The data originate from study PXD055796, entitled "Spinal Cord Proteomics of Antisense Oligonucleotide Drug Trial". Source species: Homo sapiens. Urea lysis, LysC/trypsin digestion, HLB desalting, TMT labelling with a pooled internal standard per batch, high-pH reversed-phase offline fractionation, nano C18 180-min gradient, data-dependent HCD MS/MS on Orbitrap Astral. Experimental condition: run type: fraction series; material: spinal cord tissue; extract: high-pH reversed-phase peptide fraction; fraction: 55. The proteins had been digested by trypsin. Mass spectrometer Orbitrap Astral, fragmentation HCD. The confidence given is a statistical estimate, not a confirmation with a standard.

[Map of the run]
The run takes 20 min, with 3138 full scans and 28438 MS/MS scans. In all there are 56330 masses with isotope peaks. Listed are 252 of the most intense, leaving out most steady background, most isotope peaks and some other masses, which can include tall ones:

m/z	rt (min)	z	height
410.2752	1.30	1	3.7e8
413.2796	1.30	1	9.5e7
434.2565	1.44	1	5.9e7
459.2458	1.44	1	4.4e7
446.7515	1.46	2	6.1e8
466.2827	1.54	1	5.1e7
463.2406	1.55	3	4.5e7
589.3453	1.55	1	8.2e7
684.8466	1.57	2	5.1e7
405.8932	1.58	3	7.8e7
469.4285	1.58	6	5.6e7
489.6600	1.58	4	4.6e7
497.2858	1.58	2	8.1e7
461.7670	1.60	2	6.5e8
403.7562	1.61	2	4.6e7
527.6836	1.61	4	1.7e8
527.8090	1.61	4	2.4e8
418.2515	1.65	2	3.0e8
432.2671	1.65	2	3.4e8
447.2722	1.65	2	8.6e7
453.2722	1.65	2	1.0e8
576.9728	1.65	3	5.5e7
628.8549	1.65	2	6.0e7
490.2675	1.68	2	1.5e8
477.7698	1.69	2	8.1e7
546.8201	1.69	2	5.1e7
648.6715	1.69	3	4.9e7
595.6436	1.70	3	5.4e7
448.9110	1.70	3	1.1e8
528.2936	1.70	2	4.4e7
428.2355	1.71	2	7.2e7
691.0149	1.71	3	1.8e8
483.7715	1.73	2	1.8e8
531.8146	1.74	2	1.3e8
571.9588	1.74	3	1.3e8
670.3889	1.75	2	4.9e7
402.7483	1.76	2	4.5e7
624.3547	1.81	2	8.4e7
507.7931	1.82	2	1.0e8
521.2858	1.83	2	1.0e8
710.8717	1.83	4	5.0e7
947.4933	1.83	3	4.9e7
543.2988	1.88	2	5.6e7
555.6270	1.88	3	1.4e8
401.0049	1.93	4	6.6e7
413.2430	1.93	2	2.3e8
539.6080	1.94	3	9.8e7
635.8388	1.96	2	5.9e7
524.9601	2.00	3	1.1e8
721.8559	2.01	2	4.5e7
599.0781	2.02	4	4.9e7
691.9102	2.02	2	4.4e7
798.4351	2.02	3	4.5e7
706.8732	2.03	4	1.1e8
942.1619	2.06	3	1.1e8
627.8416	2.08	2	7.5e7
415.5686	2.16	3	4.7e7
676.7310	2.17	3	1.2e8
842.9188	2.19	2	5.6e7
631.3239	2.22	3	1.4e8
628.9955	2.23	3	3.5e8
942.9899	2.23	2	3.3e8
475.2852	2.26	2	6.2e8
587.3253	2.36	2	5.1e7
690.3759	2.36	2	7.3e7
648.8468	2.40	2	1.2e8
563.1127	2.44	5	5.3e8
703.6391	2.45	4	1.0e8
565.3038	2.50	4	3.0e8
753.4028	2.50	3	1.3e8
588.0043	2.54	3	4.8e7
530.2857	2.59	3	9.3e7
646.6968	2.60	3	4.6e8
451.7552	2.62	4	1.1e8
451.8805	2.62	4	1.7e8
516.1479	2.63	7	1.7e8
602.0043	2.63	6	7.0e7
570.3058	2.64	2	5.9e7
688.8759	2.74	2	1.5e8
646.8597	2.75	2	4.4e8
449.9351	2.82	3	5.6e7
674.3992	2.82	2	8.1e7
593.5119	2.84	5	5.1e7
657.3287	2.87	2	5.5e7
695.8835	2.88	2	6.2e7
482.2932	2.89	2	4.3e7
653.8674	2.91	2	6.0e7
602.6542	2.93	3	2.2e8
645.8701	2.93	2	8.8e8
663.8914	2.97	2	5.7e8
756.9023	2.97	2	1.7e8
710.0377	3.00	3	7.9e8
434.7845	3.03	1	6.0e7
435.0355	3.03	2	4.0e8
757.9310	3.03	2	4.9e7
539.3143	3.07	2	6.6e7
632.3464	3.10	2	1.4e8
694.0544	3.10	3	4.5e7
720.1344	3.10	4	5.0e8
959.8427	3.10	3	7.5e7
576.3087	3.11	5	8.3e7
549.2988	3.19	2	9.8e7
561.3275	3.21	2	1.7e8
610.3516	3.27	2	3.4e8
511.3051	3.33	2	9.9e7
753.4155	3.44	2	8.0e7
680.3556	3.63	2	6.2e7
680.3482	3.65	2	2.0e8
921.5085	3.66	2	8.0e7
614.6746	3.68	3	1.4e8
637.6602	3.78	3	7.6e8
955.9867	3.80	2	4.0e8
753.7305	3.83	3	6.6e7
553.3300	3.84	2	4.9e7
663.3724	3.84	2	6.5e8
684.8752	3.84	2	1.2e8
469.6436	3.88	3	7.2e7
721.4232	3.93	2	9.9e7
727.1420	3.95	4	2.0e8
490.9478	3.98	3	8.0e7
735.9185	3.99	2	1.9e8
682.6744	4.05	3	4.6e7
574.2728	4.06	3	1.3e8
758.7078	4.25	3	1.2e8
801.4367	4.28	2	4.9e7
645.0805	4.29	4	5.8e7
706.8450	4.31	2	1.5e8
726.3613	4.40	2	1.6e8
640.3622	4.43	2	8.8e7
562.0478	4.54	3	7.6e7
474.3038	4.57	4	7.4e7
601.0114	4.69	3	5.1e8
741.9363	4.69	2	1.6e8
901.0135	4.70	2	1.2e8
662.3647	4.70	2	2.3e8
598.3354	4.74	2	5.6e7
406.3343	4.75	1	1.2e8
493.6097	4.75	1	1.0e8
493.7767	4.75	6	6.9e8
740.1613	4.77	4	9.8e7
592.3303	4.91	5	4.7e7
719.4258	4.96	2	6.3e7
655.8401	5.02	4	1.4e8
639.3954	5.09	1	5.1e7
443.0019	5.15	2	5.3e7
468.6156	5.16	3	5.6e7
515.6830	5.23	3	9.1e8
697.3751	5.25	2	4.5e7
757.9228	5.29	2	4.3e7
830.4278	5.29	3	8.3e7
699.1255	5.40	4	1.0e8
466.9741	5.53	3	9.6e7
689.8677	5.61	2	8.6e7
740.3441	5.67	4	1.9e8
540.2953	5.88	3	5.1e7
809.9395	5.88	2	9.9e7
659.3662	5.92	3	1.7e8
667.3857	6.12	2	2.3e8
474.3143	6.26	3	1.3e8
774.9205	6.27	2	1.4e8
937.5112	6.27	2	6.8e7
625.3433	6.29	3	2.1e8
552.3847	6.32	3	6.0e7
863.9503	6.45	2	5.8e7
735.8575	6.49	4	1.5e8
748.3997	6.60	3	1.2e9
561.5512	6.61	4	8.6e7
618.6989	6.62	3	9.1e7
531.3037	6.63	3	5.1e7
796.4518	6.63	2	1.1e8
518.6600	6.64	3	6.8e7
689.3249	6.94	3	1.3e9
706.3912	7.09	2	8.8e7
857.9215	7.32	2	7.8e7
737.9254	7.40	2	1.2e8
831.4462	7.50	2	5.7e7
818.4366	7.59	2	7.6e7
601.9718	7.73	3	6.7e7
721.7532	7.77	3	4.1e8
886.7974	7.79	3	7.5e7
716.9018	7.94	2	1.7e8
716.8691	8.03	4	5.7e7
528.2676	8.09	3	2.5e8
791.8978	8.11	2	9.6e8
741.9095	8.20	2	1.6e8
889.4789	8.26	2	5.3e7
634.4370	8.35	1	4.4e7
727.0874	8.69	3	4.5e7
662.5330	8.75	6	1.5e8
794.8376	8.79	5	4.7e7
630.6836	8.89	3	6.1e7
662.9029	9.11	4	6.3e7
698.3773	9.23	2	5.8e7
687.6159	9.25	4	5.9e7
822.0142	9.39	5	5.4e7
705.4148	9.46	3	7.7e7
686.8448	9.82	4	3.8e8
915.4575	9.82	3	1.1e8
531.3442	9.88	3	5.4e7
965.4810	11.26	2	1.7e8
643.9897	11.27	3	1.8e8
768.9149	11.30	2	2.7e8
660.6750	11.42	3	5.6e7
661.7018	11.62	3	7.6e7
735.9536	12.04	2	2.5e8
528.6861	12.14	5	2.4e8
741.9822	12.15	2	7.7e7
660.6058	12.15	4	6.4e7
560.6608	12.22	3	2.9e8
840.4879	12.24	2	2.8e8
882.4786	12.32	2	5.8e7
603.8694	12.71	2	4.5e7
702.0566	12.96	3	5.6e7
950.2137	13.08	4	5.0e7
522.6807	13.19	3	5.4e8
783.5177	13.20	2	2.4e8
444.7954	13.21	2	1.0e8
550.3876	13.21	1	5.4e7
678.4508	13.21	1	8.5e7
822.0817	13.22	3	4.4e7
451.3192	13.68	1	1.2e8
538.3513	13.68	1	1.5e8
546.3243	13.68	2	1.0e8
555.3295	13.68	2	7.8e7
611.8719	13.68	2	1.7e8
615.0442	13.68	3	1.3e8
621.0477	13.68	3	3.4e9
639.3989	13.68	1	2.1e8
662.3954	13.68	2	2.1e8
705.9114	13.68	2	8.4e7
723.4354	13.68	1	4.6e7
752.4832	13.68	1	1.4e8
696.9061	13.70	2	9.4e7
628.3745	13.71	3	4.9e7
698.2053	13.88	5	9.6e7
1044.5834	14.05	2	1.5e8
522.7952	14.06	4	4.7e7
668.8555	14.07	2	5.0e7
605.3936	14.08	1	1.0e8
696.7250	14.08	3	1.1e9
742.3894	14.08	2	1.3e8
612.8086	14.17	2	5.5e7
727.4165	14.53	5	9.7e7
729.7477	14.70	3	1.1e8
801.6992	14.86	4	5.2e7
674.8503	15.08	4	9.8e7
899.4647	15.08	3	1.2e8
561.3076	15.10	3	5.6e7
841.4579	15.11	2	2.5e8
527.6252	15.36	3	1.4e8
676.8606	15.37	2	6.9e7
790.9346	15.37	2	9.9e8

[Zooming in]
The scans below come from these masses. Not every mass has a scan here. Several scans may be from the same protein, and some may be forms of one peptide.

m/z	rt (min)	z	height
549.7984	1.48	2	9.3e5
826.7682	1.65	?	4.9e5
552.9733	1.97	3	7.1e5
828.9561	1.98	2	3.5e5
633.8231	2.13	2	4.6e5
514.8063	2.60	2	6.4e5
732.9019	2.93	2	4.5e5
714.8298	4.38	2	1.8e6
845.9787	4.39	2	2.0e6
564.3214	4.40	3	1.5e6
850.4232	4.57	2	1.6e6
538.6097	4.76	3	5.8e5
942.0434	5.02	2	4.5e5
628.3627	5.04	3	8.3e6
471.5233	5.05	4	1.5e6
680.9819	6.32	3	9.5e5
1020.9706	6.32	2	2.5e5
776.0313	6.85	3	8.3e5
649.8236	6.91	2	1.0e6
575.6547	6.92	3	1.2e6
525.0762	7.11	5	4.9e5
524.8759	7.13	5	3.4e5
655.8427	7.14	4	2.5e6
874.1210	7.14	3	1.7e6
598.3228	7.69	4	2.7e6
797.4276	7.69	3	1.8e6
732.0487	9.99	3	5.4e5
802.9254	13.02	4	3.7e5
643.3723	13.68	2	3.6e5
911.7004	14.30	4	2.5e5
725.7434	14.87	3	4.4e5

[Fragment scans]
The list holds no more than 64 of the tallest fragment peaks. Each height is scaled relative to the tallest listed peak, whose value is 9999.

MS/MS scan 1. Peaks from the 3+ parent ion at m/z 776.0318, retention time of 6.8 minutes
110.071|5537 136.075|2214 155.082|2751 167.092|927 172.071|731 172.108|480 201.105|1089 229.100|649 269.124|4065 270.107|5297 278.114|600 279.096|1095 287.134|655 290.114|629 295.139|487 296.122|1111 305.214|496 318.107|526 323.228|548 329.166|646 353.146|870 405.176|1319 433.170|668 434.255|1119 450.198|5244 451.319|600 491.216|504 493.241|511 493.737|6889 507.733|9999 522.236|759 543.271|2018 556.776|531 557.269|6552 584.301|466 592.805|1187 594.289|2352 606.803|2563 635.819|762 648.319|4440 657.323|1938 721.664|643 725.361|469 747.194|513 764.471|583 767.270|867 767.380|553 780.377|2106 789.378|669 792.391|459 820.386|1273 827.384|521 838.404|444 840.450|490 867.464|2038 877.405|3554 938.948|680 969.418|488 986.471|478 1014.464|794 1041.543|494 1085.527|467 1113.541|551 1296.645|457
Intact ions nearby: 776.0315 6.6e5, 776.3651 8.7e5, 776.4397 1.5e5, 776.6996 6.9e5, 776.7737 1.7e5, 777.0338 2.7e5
Best match: [+304.2071]-EC[+57.0215]PEGHVVTYTPMAPGNY - 0.99
Peaks accounted for:
- imm(H), 110.071
- imm(Y), 136.075
- internal-PG, 155.082
- internal-GN, 172.071
- internal-PM-CO, 201.105
- internal-PM, 229.100
- internal-PGN, 269.124
- y2-H2O, 278.114
- y2-NH3, 279.096
- y2, 296.122
- intact tag, 305.214
- y3, 353.146
- y4-NH3, 433.170
- b1, 434.255
- y4, 450.198
- b6^2, 507.733
- b7^2, 557.269
- b2, 594.289
- b8^2, 606.803
- b9-H2O^2, 648.319
- b9^2, 657.323
- b11-H2O^2, 780.377
- b11^2, 789.378
- a4, 792.391
- b4, 820.386
- b5, 877.405
- b14^2, 938.948
- a6, 986.471
- b6, 1014.464
- b7, 1113.541

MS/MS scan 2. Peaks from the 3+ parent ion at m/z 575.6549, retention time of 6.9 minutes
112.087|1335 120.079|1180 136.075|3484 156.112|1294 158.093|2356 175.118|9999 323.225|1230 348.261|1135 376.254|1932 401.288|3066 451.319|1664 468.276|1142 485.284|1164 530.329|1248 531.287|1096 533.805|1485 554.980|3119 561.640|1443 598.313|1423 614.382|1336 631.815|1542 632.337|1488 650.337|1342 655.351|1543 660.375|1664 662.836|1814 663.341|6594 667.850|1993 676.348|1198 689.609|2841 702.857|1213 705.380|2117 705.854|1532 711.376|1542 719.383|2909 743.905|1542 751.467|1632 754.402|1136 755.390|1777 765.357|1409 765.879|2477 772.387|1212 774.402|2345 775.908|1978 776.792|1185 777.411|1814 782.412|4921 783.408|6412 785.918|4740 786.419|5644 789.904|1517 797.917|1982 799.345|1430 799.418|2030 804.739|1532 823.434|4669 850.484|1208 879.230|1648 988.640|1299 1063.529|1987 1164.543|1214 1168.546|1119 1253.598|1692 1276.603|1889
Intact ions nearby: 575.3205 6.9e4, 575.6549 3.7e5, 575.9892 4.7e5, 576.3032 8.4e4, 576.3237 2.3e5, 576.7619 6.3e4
Best match: NIK[+304.2071]NYEEEILR - 0.85
Peaks accounted for:
- imm(R-NH3), 112.087
- imm(Y), 136.075
- y1-NH3, 158.093
- y1, 175.118
- y3, 401.288
- y4, 530.329
- b6^2, 533.805
- b7^2, 598.313
- b8^2, 662.836
- b9^2, 719.383
- b10^2, 775.908

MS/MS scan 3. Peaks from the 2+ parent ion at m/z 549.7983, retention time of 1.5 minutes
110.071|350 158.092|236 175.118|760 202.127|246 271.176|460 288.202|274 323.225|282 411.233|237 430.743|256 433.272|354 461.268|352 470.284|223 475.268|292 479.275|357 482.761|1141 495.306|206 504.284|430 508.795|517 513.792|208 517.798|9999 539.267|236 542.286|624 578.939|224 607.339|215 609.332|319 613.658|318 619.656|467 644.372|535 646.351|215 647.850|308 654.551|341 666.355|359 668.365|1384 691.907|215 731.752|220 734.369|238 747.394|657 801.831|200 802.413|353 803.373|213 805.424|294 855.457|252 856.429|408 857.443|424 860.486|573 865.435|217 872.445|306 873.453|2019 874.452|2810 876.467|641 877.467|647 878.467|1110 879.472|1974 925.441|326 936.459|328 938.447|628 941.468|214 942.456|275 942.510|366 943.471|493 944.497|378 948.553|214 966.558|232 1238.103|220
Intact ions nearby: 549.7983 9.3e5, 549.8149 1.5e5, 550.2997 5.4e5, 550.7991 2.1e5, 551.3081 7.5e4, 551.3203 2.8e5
Best match: [+304.2071]-SSQGM[+15.9949]LR - 0.45
Peaks accounted for:
- y1-NH3, 158.092
- y1, 175.118
- y2-NH3, 271.176
- y2, 288.202
- b2-H2O, 461.268
- b2, 479.275
- precursor-CH4SO^2, 517.798
- b3, 607.339
- b4-H2O, 646.351
- b5-CH4SO, 747.394

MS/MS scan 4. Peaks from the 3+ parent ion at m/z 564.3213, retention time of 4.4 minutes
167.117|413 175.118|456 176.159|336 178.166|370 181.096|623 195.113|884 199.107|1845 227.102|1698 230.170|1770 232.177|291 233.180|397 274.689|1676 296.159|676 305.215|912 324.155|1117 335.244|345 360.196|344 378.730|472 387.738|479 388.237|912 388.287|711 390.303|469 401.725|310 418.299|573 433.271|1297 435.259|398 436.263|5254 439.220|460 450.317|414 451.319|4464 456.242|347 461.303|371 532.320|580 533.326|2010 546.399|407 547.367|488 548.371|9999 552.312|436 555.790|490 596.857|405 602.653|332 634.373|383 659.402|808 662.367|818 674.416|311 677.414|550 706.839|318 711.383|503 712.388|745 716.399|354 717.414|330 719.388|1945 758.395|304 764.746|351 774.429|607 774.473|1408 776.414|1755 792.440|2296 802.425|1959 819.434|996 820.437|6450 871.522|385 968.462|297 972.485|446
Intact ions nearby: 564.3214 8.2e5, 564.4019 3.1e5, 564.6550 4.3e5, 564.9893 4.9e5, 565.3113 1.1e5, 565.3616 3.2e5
Best match: [+304.2071]-LDEGTPPEPK[+304.2071] - 0.99
Peaks accounted for:
- internal-PP-CO, 167.117
- internal-TP-H2O, 181.096
- internal-PP, 195.113
- internal-TP, 199.107
- internal-PE, 227.102
- y2^2, 274.689
- internal-TPP, 296.159
- intact tag, 305.215
- internal-PPE, 324.155
- y4-H2O^2, 378.730
- y4^2, 387.738
- a1, 390.303
- b1, 418.299
- y5^2, 436.263
- y1, 451.319
- b2, 533.326
- y2, 548.371
- a3, 634.373
- y3-H2O, 659.402
- b3, 662.367
- y3, 677.414
- b4, 719.388
- y4, 774.473
- a5, 792.440
- b5-H2O, 802.425
- b5, 820.437
- y5, 871.522

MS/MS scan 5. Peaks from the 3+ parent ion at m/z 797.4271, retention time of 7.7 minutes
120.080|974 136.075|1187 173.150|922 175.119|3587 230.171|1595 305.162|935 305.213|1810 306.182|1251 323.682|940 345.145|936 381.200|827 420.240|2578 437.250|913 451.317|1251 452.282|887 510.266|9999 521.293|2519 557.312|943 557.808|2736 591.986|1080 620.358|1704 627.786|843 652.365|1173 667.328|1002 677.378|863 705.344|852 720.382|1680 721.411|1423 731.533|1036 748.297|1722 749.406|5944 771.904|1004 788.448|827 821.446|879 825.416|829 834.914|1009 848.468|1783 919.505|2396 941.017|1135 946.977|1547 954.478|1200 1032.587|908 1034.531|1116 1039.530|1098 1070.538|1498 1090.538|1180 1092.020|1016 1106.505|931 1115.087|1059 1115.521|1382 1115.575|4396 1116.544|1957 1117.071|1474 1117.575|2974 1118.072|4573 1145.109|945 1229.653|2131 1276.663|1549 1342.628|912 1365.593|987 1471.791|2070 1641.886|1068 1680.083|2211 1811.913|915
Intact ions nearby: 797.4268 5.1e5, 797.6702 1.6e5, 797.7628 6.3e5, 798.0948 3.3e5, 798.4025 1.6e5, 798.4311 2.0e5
Best match: [+304.2071]-DTVEVALEDK[+304.2071]GDSTFR - 0.99
Peaks accounted for:
- imm(F), 120.080
- y1, 175.119
- y2-NH3, 305.162
- intact tag, 305.213
- b1, 420.240
- y4, 510.266
- b2, 521.293
- y7^2, 557.808
- b3, 620.358
- internal-EDK[+304.2071], 677.378
- internal-DK[+304.2071]GD, 720.382
- a4, 721.411
- b4, 749.406
- y11^2, 771.904
- y12^2, 821.446
- b5, 848.468
- b6, 919.505
- b12^2, 941.017
- b7, 1032.587
- y8, 1229.653
- b9, 1276.663
- y10, 1471.791
- y12, 1641.886

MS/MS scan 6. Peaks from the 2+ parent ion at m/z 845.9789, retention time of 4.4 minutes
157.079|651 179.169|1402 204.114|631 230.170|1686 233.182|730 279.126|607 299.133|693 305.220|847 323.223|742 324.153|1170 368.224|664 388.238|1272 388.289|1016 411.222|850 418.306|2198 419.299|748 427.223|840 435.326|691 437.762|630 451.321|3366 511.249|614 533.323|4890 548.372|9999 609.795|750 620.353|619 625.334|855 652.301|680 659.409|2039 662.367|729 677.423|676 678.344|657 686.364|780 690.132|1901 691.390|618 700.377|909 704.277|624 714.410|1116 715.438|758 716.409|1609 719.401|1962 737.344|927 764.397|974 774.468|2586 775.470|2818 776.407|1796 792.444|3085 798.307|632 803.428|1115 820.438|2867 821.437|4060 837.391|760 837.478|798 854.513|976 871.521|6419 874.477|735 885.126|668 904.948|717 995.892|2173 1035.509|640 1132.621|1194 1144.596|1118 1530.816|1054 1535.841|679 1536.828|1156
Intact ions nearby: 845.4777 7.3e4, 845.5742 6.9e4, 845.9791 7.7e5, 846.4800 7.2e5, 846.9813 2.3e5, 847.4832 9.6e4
Same neutral mass as scan 4, at another charge and at about the same time. The peaks in common include that scan's b2, b3, b5, y1, y2, y3, y4 and y5.
Best match: [+304.2071]-LDEGTPPEPK[+304.2071] - 0.99
Peaks accounted for:
- internal-PPE, 324.153
- y1, 451.321
- b2, 533.323
- y2, 548.372
- y3-H2O, 659.409
- b3, 662.367
- y3, 677.423
- y4, 774.468
- a5, 792.444
- b5, 820.438
- y5, 871.521

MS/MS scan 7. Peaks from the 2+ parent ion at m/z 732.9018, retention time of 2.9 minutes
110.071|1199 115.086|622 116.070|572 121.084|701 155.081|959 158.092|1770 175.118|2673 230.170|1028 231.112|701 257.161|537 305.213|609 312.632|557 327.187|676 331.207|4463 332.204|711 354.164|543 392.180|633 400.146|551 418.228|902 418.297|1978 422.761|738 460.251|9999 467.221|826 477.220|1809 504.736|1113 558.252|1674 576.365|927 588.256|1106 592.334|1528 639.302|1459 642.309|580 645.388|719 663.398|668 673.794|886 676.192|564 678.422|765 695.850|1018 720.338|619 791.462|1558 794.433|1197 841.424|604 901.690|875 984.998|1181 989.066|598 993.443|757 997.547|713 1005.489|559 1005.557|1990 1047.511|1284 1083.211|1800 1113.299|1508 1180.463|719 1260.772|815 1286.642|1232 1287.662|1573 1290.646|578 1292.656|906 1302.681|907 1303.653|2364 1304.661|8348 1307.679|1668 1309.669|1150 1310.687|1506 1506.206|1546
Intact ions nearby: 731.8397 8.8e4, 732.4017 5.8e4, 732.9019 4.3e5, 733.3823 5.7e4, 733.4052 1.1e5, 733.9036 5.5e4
Best match: [+304.2071]-LSGTQVDEGVR - 0.99
Peaks accounted for:
- y1-NH3, 158.092
- y1, 175.118
- y2-NH3, 257.161
- intact tag, 305.213
- y3, 331.207
- b1, 418.297
- y4, 460.251
- y5-NH3, 558.252
- b4-H2O, 645.388
- b4, 663.398
- b5, 791.462
- b7, 1005.557
- y10, 1047.511

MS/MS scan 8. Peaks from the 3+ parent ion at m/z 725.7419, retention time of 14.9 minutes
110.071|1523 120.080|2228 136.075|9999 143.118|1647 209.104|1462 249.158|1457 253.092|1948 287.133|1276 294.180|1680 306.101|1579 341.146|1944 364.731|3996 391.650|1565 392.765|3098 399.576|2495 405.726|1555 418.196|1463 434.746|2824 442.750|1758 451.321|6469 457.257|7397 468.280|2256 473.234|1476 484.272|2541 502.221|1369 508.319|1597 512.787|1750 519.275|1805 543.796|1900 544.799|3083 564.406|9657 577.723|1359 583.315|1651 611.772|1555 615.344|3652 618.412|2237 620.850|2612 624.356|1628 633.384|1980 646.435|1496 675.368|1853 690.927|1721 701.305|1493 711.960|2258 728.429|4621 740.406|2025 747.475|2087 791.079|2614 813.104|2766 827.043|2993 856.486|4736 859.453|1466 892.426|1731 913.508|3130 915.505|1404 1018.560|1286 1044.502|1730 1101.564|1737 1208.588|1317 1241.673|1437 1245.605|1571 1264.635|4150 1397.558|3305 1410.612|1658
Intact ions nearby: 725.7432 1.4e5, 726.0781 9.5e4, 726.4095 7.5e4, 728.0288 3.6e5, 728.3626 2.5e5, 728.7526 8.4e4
Best match: [+304.2071]-YFLQGMGYIAYLK[+304.2071] - 0.99
Peaks accounted for:
- imm(F), 120.080
- imm(Y), 136.075
- y1, 451.321
- b1, 468.280
- y2, 564.406
- b2, 615.344
- b3, 728.429
- b4, 856.486
- b5, 913.508
- b7, 1101.564
- b8, 1264.635

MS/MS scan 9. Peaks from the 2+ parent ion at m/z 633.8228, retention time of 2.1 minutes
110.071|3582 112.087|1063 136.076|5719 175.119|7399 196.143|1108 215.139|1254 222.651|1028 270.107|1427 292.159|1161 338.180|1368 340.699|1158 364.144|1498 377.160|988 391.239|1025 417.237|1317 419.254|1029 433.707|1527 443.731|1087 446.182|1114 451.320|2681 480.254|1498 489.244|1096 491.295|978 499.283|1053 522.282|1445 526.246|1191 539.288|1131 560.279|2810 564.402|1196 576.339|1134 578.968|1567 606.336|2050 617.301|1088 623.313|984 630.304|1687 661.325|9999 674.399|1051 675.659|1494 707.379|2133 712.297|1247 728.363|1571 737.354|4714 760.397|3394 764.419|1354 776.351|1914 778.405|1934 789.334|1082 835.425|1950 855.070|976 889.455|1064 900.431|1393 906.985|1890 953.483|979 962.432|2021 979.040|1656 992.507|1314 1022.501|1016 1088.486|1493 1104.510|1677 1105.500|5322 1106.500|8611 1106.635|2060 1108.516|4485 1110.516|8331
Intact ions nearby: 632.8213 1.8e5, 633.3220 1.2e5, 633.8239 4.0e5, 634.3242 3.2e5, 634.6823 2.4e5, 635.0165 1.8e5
Best match: [+304.2071]-WDTAGQER - 0.99
Peaks accounted for:
- imm(R-NH3), 112.087
- y1, 175.119
- y4, 489.244
- b1, 491.295
- y5, 560.279
- y6, 661.325
- b4-H2O, 760.397
- y7, 776.351
- b4, 778.405
- b5, 835.425

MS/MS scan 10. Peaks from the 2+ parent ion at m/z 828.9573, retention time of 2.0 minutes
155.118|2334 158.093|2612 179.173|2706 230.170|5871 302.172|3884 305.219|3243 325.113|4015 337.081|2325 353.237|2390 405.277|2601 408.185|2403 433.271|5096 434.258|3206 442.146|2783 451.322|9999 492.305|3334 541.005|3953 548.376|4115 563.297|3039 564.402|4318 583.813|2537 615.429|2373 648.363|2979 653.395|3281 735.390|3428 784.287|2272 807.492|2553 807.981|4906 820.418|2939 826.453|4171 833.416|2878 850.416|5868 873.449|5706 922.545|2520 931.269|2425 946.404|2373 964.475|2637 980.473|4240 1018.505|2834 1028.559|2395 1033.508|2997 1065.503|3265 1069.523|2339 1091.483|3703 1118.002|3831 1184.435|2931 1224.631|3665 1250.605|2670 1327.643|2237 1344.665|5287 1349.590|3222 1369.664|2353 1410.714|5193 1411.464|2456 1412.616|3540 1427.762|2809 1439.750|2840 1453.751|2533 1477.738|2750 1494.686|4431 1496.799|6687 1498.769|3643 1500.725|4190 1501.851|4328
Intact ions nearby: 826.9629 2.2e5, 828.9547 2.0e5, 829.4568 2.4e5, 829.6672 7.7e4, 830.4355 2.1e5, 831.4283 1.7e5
Best match: [+304.2071]-QSSQDNELK[+304.2071] - 0.99
Peaks accounted for:
- a1, 405.277
- b1, 433.271
- y1, 451.322
- a2, 492.305
- y2, 564.402
- b4, 735.390
- y4, 807.492
- b5, 850.416
- b6, 964.475
- y8, 1224.631

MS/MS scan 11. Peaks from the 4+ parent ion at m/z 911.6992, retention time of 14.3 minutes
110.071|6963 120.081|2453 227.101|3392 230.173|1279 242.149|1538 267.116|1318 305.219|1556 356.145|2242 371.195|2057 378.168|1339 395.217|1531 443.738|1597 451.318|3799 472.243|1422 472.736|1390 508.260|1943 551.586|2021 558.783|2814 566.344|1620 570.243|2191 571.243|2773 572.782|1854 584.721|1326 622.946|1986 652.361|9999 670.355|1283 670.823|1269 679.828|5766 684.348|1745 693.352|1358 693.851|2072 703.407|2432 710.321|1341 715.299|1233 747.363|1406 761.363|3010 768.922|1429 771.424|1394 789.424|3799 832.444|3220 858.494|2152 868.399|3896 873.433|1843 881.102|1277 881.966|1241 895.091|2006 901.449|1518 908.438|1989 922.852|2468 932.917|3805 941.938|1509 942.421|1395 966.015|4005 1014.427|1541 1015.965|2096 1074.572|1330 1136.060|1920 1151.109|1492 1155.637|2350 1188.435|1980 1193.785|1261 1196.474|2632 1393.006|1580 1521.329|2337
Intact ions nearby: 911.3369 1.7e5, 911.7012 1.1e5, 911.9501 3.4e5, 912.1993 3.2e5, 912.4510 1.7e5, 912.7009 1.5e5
Best match: [+304.2071]-AFEHPEEVDYMTEFVIQEALEEHDK[+304.2071] - 0.99
Peaks accounted for:
- imm(H), 110.071
- imm(F), 120.081
- internal-PE, 227.101
- internal-IQ, 242.149
- internal-PEE, 356.145
- internal-IQE, 371.195
- internal-VDY, 378.168
- b4^2, 395.217
- b5^2, 443.738
- y1, 451.318
- y5-H2O^2, 472.243
- y5-NH3^2, 472.736
- b6^2, 508.260
- y2, 566.344
- internal-PEEVD, 570.243
- b7^2, 572.782
- b3, 652.361
- b9-H2O^2, 670.823
- b9^2, 679.828
- y9-NH3^2, 693.352
- y9-NH3^2+i, 693.851
- y3, 703.407
- b10^2, 761.363
- b4, 789.424
- y4, 832.444
- b12-H2O^2, 868.399
- b13-H2O^2, 932.917
- b13^2, 941.938
- y6, 1074.572

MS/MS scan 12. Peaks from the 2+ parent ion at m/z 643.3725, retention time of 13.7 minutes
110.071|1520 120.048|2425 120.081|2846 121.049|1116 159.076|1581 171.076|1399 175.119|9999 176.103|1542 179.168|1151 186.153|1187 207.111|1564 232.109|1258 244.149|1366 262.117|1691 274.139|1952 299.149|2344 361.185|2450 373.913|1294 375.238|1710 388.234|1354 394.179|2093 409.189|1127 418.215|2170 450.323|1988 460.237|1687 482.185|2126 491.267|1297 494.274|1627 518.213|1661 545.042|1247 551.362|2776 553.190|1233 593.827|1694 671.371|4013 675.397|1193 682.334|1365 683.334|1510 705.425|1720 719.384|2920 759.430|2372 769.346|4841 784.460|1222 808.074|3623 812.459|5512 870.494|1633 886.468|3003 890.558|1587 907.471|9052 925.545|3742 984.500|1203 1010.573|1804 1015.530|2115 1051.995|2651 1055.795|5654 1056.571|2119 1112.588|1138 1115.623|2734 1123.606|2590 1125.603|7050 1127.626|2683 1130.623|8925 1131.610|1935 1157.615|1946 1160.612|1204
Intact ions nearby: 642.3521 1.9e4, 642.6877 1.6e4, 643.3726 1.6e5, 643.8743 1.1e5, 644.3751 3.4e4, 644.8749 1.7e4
Best match: [+304.2071]-VFNFLWR - 0.90
Peaks accounted for:
- imm(F), 120.081
- y1, 175.119
- b2, 551.362
- b4, 812.459
- b5, 925.545

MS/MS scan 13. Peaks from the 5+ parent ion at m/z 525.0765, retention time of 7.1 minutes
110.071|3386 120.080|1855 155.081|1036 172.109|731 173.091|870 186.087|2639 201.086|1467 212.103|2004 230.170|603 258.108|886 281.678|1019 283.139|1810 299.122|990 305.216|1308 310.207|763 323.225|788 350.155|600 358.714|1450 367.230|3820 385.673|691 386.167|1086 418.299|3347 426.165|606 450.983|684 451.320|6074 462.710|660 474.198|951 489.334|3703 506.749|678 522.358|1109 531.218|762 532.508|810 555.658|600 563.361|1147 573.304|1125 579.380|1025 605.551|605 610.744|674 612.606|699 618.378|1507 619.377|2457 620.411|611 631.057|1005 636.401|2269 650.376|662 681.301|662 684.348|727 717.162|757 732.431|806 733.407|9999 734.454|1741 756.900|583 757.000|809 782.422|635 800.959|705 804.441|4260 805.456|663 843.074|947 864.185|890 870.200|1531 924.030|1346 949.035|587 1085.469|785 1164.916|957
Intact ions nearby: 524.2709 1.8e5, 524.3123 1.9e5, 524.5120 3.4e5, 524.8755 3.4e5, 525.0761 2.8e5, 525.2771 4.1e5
Best match: [+304.2071]-LAEDAPNFDGPAAEGQPGQK[+304.2071] selected as M+1 - 0.90
Peaks accounted for:
- imm(F), 120.080
- internal-GP, 155.081
- internal-AE-CO, 173.091
- internal-GQ, 186.087
- internal-AE, 201.086
- internal-PN, 212.103
- internal-AEG, 258.108
- y2-NH3^2, 281.678
- internal-APN, 283.139
- intact tag, 305.216
- y4-NH3^2, 358.714
- y4^2, 367.230
- internal-AEGQ, 386.167
- b1, 418.299
- y1, 451.320
- internal-PNFD, 474.198
- b2, 489.334
- internal-PNFDG, 531.218
- y2, 579.380
- b3, 618.378
- y3-NH3, 619.377
- y3, 636.401
- b4, 733.407
- b5, 804.441

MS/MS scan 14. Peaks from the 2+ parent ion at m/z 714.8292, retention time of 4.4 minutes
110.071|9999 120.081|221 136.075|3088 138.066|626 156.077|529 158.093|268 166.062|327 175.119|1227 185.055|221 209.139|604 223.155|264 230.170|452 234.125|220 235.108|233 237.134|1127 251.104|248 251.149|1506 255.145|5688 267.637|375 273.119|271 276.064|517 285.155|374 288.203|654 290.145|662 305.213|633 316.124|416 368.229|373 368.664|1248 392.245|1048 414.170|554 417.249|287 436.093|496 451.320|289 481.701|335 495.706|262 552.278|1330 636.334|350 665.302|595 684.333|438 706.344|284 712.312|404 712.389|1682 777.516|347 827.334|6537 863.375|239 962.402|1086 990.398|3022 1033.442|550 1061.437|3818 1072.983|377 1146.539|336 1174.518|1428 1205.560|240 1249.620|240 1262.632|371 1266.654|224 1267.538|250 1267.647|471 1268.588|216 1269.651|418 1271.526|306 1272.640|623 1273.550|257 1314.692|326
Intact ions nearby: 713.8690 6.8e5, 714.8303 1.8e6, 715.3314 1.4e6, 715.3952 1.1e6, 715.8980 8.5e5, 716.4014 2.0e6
Best match: [+304.2071]-SC[+57.0215]C[+57.0215]DYALHV - 0.99
Peaks accounted for:
- imm(H), 110.071
- imm(Y), 136.075
- internal-LH-CO, 223.155
- internal-YA, 235.108
- y2-H2O, 237.134
- internal-LH, 251.149
- y2, 255.145
- internal-C[+57.0215]D, 276.064
- intact tag, 305.213
- y3, 368.229
- b1, 392.245
- internal-C[+57.0215]C[+57.0215]D, 436.093
- b2, 552.278
- b3, 712.312
- b4, 827.334
- a5, 962.402
- b5, 990.398
- a6, 1033.442
- b6, 1061.437
- b7, 1174.518

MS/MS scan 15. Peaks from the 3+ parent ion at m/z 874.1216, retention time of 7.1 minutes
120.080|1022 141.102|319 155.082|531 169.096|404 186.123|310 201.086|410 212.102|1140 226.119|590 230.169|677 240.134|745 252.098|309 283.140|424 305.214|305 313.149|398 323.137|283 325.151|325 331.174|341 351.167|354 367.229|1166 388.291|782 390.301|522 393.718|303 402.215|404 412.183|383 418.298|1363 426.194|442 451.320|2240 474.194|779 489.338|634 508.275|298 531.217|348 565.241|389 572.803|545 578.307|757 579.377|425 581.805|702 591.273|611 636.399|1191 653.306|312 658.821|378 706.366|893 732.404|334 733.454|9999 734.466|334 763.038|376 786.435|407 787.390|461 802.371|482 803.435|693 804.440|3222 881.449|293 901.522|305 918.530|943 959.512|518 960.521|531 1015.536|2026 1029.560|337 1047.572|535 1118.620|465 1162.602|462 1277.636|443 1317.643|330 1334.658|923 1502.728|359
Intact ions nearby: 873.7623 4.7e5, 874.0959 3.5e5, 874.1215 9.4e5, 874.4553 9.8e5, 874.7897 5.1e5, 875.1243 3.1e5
Best match: [+304.2071]-LAEDAPNFDGPAAEGQPGQK[+304.2071] - 0.99
Peaks accounted for:
- imm(F), 120.080
- internal-AP-CO, 141.102
- internal-GP, 155.082
- internal-AP, 169.096
- internal-AE, 201.086
- internal-PN, 212.102
- internal-QP, 226.119
- internal-PAA, 240.134
- internal-APN, 283.140
- intact tag, 305.214
- y4^2, 367.229
- a1, 390.301
- internal-EGQP, 412.183
- b1, 418.298
- internal-PAAEG, 426.194
- y1, 451.320
- internal-PNFD, 474.194
- b2, 489.338
- internal-PNFDG, 531.217
- y2, 579.377
- y3, 636.399
- y4, 733.454
- b5-H2O, 786.435
- b5, 804.440
- y6, 918.530
- b7, 1015.536
- y7-H2O, 1029.560
- y7, 1047.572
- y8, 1118.620
- b8, 1162.602
- b9, 1277.636
- b10-NH3, 1317.643
- b10, 1334.658
- b12, 1502.728

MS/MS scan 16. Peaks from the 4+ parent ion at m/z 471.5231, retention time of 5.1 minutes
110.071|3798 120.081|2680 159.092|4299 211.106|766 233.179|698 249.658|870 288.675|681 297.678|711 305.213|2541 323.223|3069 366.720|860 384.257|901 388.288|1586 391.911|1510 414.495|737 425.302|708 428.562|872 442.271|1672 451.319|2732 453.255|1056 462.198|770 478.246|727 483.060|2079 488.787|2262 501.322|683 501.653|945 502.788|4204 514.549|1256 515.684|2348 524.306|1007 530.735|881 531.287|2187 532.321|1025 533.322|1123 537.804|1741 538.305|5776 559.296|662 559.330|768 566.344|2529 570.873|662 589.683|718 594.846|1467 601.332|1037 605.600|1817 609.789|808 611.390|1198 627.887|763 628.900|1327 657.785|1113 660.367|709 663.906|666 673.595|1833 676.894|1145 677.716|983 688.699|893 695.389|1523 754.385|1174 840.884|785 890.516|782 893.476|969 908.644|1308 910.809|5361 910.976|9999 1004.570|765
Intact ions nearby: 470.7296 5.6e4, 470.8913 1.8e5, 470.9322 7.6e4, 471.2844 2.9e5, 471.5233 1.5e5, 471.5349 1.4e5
Best match: [+304.2071]-RDTVEVALEDK[+304.2071] - 0.99
Peaks accounted for:
- b2^2, 288.675
- intact tag, 305.213
- y1, 451.319
- b5^2, 453.255
- b6^2, 502.788
- b7^2, 538.305
- y2, 566.344
- b8^2, 594.846
- b3-NH3, 660.367
- y3, 695.389
- b6, 1004.570

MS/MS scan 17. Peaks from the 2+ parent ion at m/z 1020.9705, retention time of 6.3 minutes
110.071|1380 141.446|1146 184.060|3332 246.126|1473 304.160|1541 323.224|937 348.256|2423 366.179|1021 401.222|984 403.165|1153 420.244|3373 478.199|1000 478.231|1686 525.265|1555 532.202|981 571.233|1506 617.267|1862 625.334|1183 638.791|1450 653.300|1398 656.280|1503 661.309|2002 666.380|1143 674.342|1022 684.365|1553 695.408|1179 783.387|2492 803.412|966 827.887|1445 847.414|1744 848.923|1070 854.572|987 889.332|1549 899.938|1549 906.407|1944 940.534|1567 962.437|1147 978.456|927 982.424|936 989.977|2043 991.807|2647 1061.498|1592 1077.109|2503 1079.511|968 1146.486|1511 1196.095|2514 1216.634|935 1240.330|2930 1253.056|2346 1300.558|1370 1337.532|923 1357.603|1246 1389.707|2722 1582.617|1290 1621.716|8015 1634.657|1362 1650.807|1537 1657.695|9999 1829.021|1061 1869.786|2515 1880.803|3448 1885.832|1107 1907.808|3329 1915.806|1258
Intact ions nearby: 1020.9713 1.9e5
Best match: [+304.2071]-DYTYMTQC[+57.0215]LQEER - 0.99
Peaks accounted for:
- y2, 304.160
- b1, 420.244
- y5, 674.342
- b3, 684.365
- b4, 847.414
- y7, 962.437
- b5, 978.456
- b6-H2O, 1061.498
- b6, 1079.511
- y10, 1357.603
- y12, 1621.716

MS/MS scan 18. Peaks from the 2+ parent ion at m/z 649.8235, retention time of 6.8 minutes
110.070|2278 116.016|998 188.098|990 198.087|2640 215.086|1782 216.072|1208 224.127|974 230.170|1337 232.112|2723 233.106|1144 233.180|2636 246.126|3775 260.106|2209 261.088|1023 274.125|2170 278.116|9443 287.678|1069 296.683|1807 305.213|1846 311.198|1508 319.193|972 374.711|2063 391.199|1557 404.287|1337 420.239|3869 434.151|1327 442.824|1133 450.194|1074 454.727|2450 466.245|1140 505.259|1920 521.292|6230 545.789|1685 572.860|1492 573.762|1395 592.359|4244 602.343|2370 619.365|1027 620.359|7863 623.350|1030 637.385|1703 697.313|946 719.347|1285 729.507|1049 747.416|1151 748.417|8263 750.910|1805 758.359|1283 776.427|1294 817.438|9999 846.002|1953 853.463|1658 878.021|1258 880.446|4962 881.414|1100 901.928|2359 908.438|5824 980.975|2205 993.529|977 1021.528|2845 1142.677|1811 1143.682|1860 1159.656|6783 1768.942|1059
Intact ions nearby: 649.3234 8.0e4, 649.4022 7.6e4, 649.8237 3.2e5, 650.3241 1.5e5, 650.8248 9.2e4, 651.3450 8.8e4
Best match: [+304.2071]-DTVQC[+57.0215]LC[+57.0215]V - 0.99
Peaks accounted for:
- y2-H2O, 260.106
- y2, 278.116
- intact tag, 305.213
- y3, 391.199
- b1, 420.239
- internal-C[+57.0215]LC[+57.0215], 434.151
- b2, 521.292
- a3, 592.359
- b3-H2O, 602.343
- b3, 620.359
- b4, 748.417
- a5, 880.446
- b5, 908.438
- a6, 993.529
- b6, 1021.528

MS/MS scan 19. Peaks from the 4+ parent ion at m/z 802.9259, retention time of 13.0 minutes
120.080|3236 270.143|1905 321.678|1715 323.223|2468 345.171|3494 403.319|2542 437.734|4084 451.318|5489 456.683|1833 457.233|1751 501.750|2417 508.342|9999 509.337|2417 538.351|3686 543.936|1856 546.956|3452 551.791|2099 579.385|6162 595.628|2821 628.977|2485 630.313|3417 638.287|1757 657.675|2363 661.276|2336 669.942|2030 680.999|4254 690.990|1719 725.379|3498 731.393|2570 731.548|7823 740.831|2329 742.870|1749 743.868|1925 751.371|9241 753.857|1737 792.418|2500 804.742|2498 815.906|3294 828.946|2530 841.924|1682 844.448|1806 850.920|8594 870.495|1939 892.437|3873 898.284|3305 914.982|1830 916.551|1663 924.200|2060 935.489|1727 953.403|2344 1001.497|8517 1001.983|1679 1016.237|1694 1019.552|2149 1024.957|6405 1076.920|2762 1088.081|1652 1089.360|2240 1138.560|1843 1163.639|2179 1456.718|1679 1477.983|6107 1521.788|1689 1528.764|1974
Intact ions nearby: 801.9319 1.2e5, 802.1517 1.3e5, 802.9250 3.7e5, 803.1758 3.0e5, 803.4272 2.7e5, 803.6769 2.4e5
Best match: [+304.2071]-DRPVAGEDDLEQATEALDSISLAGK[+304.2071] - 0.90
Peaks accounted for:
- y1, 451.318
- y2, 508.342
- y3, 579.385
- b9^2, 630.313
- b11-NH3^2, 742.870
- b11^2, 751.371
- b13-H2O^2, 841.924
- b13^2, 850.920
- b14-H2O^2, 892.437
- b16^2, 1001.497

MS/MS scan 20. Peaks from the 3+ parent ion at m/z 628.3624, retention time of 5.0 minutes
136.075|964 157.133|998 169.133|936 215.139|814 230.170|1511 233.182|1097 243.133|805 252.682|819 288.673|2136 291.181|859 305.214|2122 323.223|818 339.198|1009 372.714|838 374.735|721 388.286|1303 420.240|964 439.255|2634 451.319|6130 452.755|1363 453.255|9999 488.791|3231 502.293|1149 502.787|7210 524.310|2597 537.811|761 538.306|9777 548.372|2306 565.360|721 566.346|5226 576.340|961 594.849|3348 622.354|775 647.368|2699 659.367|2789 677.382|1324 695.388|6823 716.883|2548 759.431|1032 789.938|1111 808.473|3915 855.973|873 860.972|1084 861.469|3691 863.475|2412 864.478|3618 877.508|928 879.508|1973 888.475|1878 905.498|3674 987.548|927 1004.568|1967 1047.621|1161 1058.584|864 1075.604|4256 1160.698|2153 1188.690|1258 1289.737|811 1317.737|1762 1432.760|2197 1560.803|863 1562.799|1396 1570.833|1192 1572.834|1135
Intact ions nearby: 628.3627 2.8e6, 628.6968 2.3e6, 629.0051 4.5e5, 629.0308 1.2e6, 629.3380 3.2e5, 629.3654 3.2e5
The same neutral mass as scan 16, at another charge and at about the same time. The peaks in common include that scan's b5^2, b6, b6^2, b7^2, b8^2, y1, y2 and y3.
Best match: [+304.2071]-RDTVEVALEDK[+304.2071] - 0.99
Peaks accounted for:
- internal-LE-CO, 215.139
- internal-LE, 243.133
- b2^2, 288.673
- intact tag, 305.214
- b3^2, 339.198
- y1, 451.319
- b5^2, 453.255
- b6^2, 502.787
- b7^2, 538.306
- y2, 566.346
- b2, 576.340
- b8^2, 594.849
- precursor-H2O^3, 622.354
- b9^2, 659.367
- y3-H2O, 677.382
- y3, 695.388
- b10^2, 716.883
- b4-NH3, 759.431
- y4, 808.473
- a5, 877.508
- y5, 879.508
- b5-NH3, 888.475
- b5, 905.498
- b6-NH3, 987.548
- b6, 1004.568
- b7-NH3, 1058.584
- b7, 1075.604
- a8, 1160.698
- b8, 1188.690
- y9-H2O, 1289.737
- b9, 1317.737
- b10, 1432.760

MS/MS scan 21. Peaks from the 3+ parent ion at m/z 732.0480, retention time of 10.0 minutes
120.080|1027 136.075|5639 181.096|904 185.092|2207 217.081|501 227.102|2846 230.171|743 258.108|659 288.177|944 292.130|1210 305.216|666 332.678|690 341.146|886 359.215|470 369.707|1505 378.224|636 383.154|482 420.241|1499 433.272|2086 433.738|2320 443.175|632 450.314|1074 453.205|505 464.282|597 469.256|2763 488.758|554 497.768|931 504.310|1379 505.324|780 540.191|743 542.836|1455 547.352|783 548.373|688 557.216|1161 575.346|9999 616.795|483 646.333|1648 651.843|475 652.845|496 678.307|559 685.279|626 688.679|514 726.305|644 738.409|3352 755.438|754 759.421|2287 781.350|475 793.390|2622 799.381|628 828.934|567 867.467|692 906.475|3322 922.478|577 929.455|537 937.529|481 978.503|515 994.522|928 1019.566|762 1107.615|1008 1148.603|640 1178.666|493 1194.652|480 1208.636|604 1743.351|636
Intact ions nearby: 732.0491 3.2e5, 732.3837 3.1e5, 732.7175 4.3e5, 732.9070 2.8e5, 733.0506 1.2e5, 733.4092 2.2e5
Best match: [+304.2071]-QAAYQAGLASPENSEQLI - 0.90
Peaks accounted for:
- imm(Y), 136.075
- intact tag, 305.216
- internal-PEN, 341.146
- b1, 433.272
- b2, 504.310
- a3, 547.352
- internal-PENSE, 557.216
- b3, 575.346
- internal-PENSEQ, 685.279
- b4, 738.409
- y8, 929.455
- b7, 994.522
- b8, 1107.615

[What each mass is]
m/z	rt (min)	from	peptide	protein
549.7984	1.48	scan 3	[+304.2071]-SSQGM[+15.9949]LR (only a guess)	HSPA12A (or a close relative), if the peptide is right
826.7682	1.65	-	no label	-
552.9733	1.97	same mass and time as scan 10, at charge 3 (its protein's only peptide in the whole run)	[+304.2071]-QSSQDNELK[+304.2071]	PPIG (rests on one peptide)
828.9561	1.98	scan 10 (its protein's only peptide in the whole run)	[+304.2071]-QSSQDNELK[+304.2071]	PPIG (rests on one peptide)
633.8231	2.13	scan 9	[+304.2071]-WDTAGQER	RAB11B (or a close relative)
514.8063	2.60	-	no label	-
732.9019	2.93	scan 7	[+304.2071]-LSGTQVDEGVR	DPYSL3
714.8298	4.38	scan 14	[+304.2071]-SC[+57.0215]C[+57.0215]DYALHV	DPYSL3
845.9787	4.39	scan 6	[+304.2071]-LDEGTPPEPK[+304.2071]	TLN2
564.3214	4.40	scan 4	[+304.2071]-LDEGTPPEPK[+304.2071]	TLN2
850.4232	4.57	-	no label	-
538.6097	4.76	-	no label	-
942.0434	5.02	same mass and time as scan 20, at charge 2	[+304.2071]-RDTVEVALEDK[+304.2071]	FLNC
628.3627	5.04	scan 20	[+304.2071]-RDTVEVALEDK[+304.2071]	FLNC
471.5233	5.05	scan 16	[+304.2071]-RDTVEVALEDK[+304.2071]	FLNC
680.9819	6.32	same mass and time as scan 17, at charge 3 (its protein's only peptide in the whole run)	[+304.2071]-DYTYMTQC[+57.0215]LQEER	TMCC2 (rests on one peptide)
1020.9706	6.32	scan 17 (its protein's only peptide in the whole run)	[+304.2071]-DYTYMTQC[+57.0215]LQEER	TMCC2 (rests on one peptide)
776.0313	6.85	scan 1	[+304.2071]-EC[+57.0215]PEGHVVTYTPMAPGNY	FLNC
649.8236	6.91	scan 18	[+304.2071]-DTVQC[+57.0215]LC[+57.0215]V	MAG
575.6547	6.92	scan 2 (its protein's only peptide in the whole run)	NIK[+304.2071]NYEEEILR	BTBD8 (rests on one peptide)
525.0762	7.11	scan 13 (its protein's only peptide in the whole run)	[+304.2071]-LAEDAPNFDGPAAEGQPGQK[+304.2071] selected as M+1	EIF4G2 (rests on one peptide)
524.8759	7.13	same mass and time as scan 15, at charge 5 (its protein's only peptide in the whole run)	[+304.2071]-LAEDAPNFDGPAAEGQPGQK[+304.2071]	EIF4G2 (rests on one peptide)
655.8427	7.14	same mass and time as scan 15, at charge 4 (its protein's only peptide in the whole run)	[+304.2071]-LAEDAPNFDGPAAEGQPGQK[+304.2071]	EIF4G2 (rests on one peptide)
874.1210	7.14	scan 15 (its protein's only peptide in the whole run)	[+304.2071]-LAEDAPNFDGPAAEGQPGQK[+304.2071]	EIF4G2 (rests on one peptide)
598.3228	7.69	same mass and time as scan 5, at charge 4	[+304.2071]-DTVEVALEDK[+304.2071]GDSTFR	FLNC
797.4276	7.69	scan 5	[+304.2071]-DTVEVALEDK[+304.2071]GDSTFR	FLNC
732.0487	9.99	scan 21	[+304.2071]-QAAYQAGLASPENSEQLI	HSPA12A
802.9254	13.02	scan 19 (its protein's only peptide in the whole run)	[+304.2071]-DRPVAGEDDLEQATEALDSISLAGK[+304.2071]	WDR81 (rests on one peptide)
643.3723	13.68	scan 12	[+304.2071]-VFNFLWR	TUBGCP3
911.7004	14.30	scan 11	[+304.2071]-AFEHPEEVDYMTEFVIQEALEEHDK[+304.2071]	RCN2
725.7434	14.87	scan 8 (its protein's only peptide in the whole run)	[+304.2071]-YFLQGMGYIAYLK[+304.2071]	NDRG4 (rests on one peptide)

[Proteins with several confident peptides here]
- Scans 1, 5, 16 and 20: 3 peptides of Filamin-C (FLNC, Q14315). These scans cover residues 421-437 and 2554-2571 of its 2725 residues.
- Scans 7 and 14: 2 peptides of Dihydropyrimidinase-related protein 3 (DPYSL3, Q14195). These scans cover residues 131-139 and 540-550 of its 570 residues.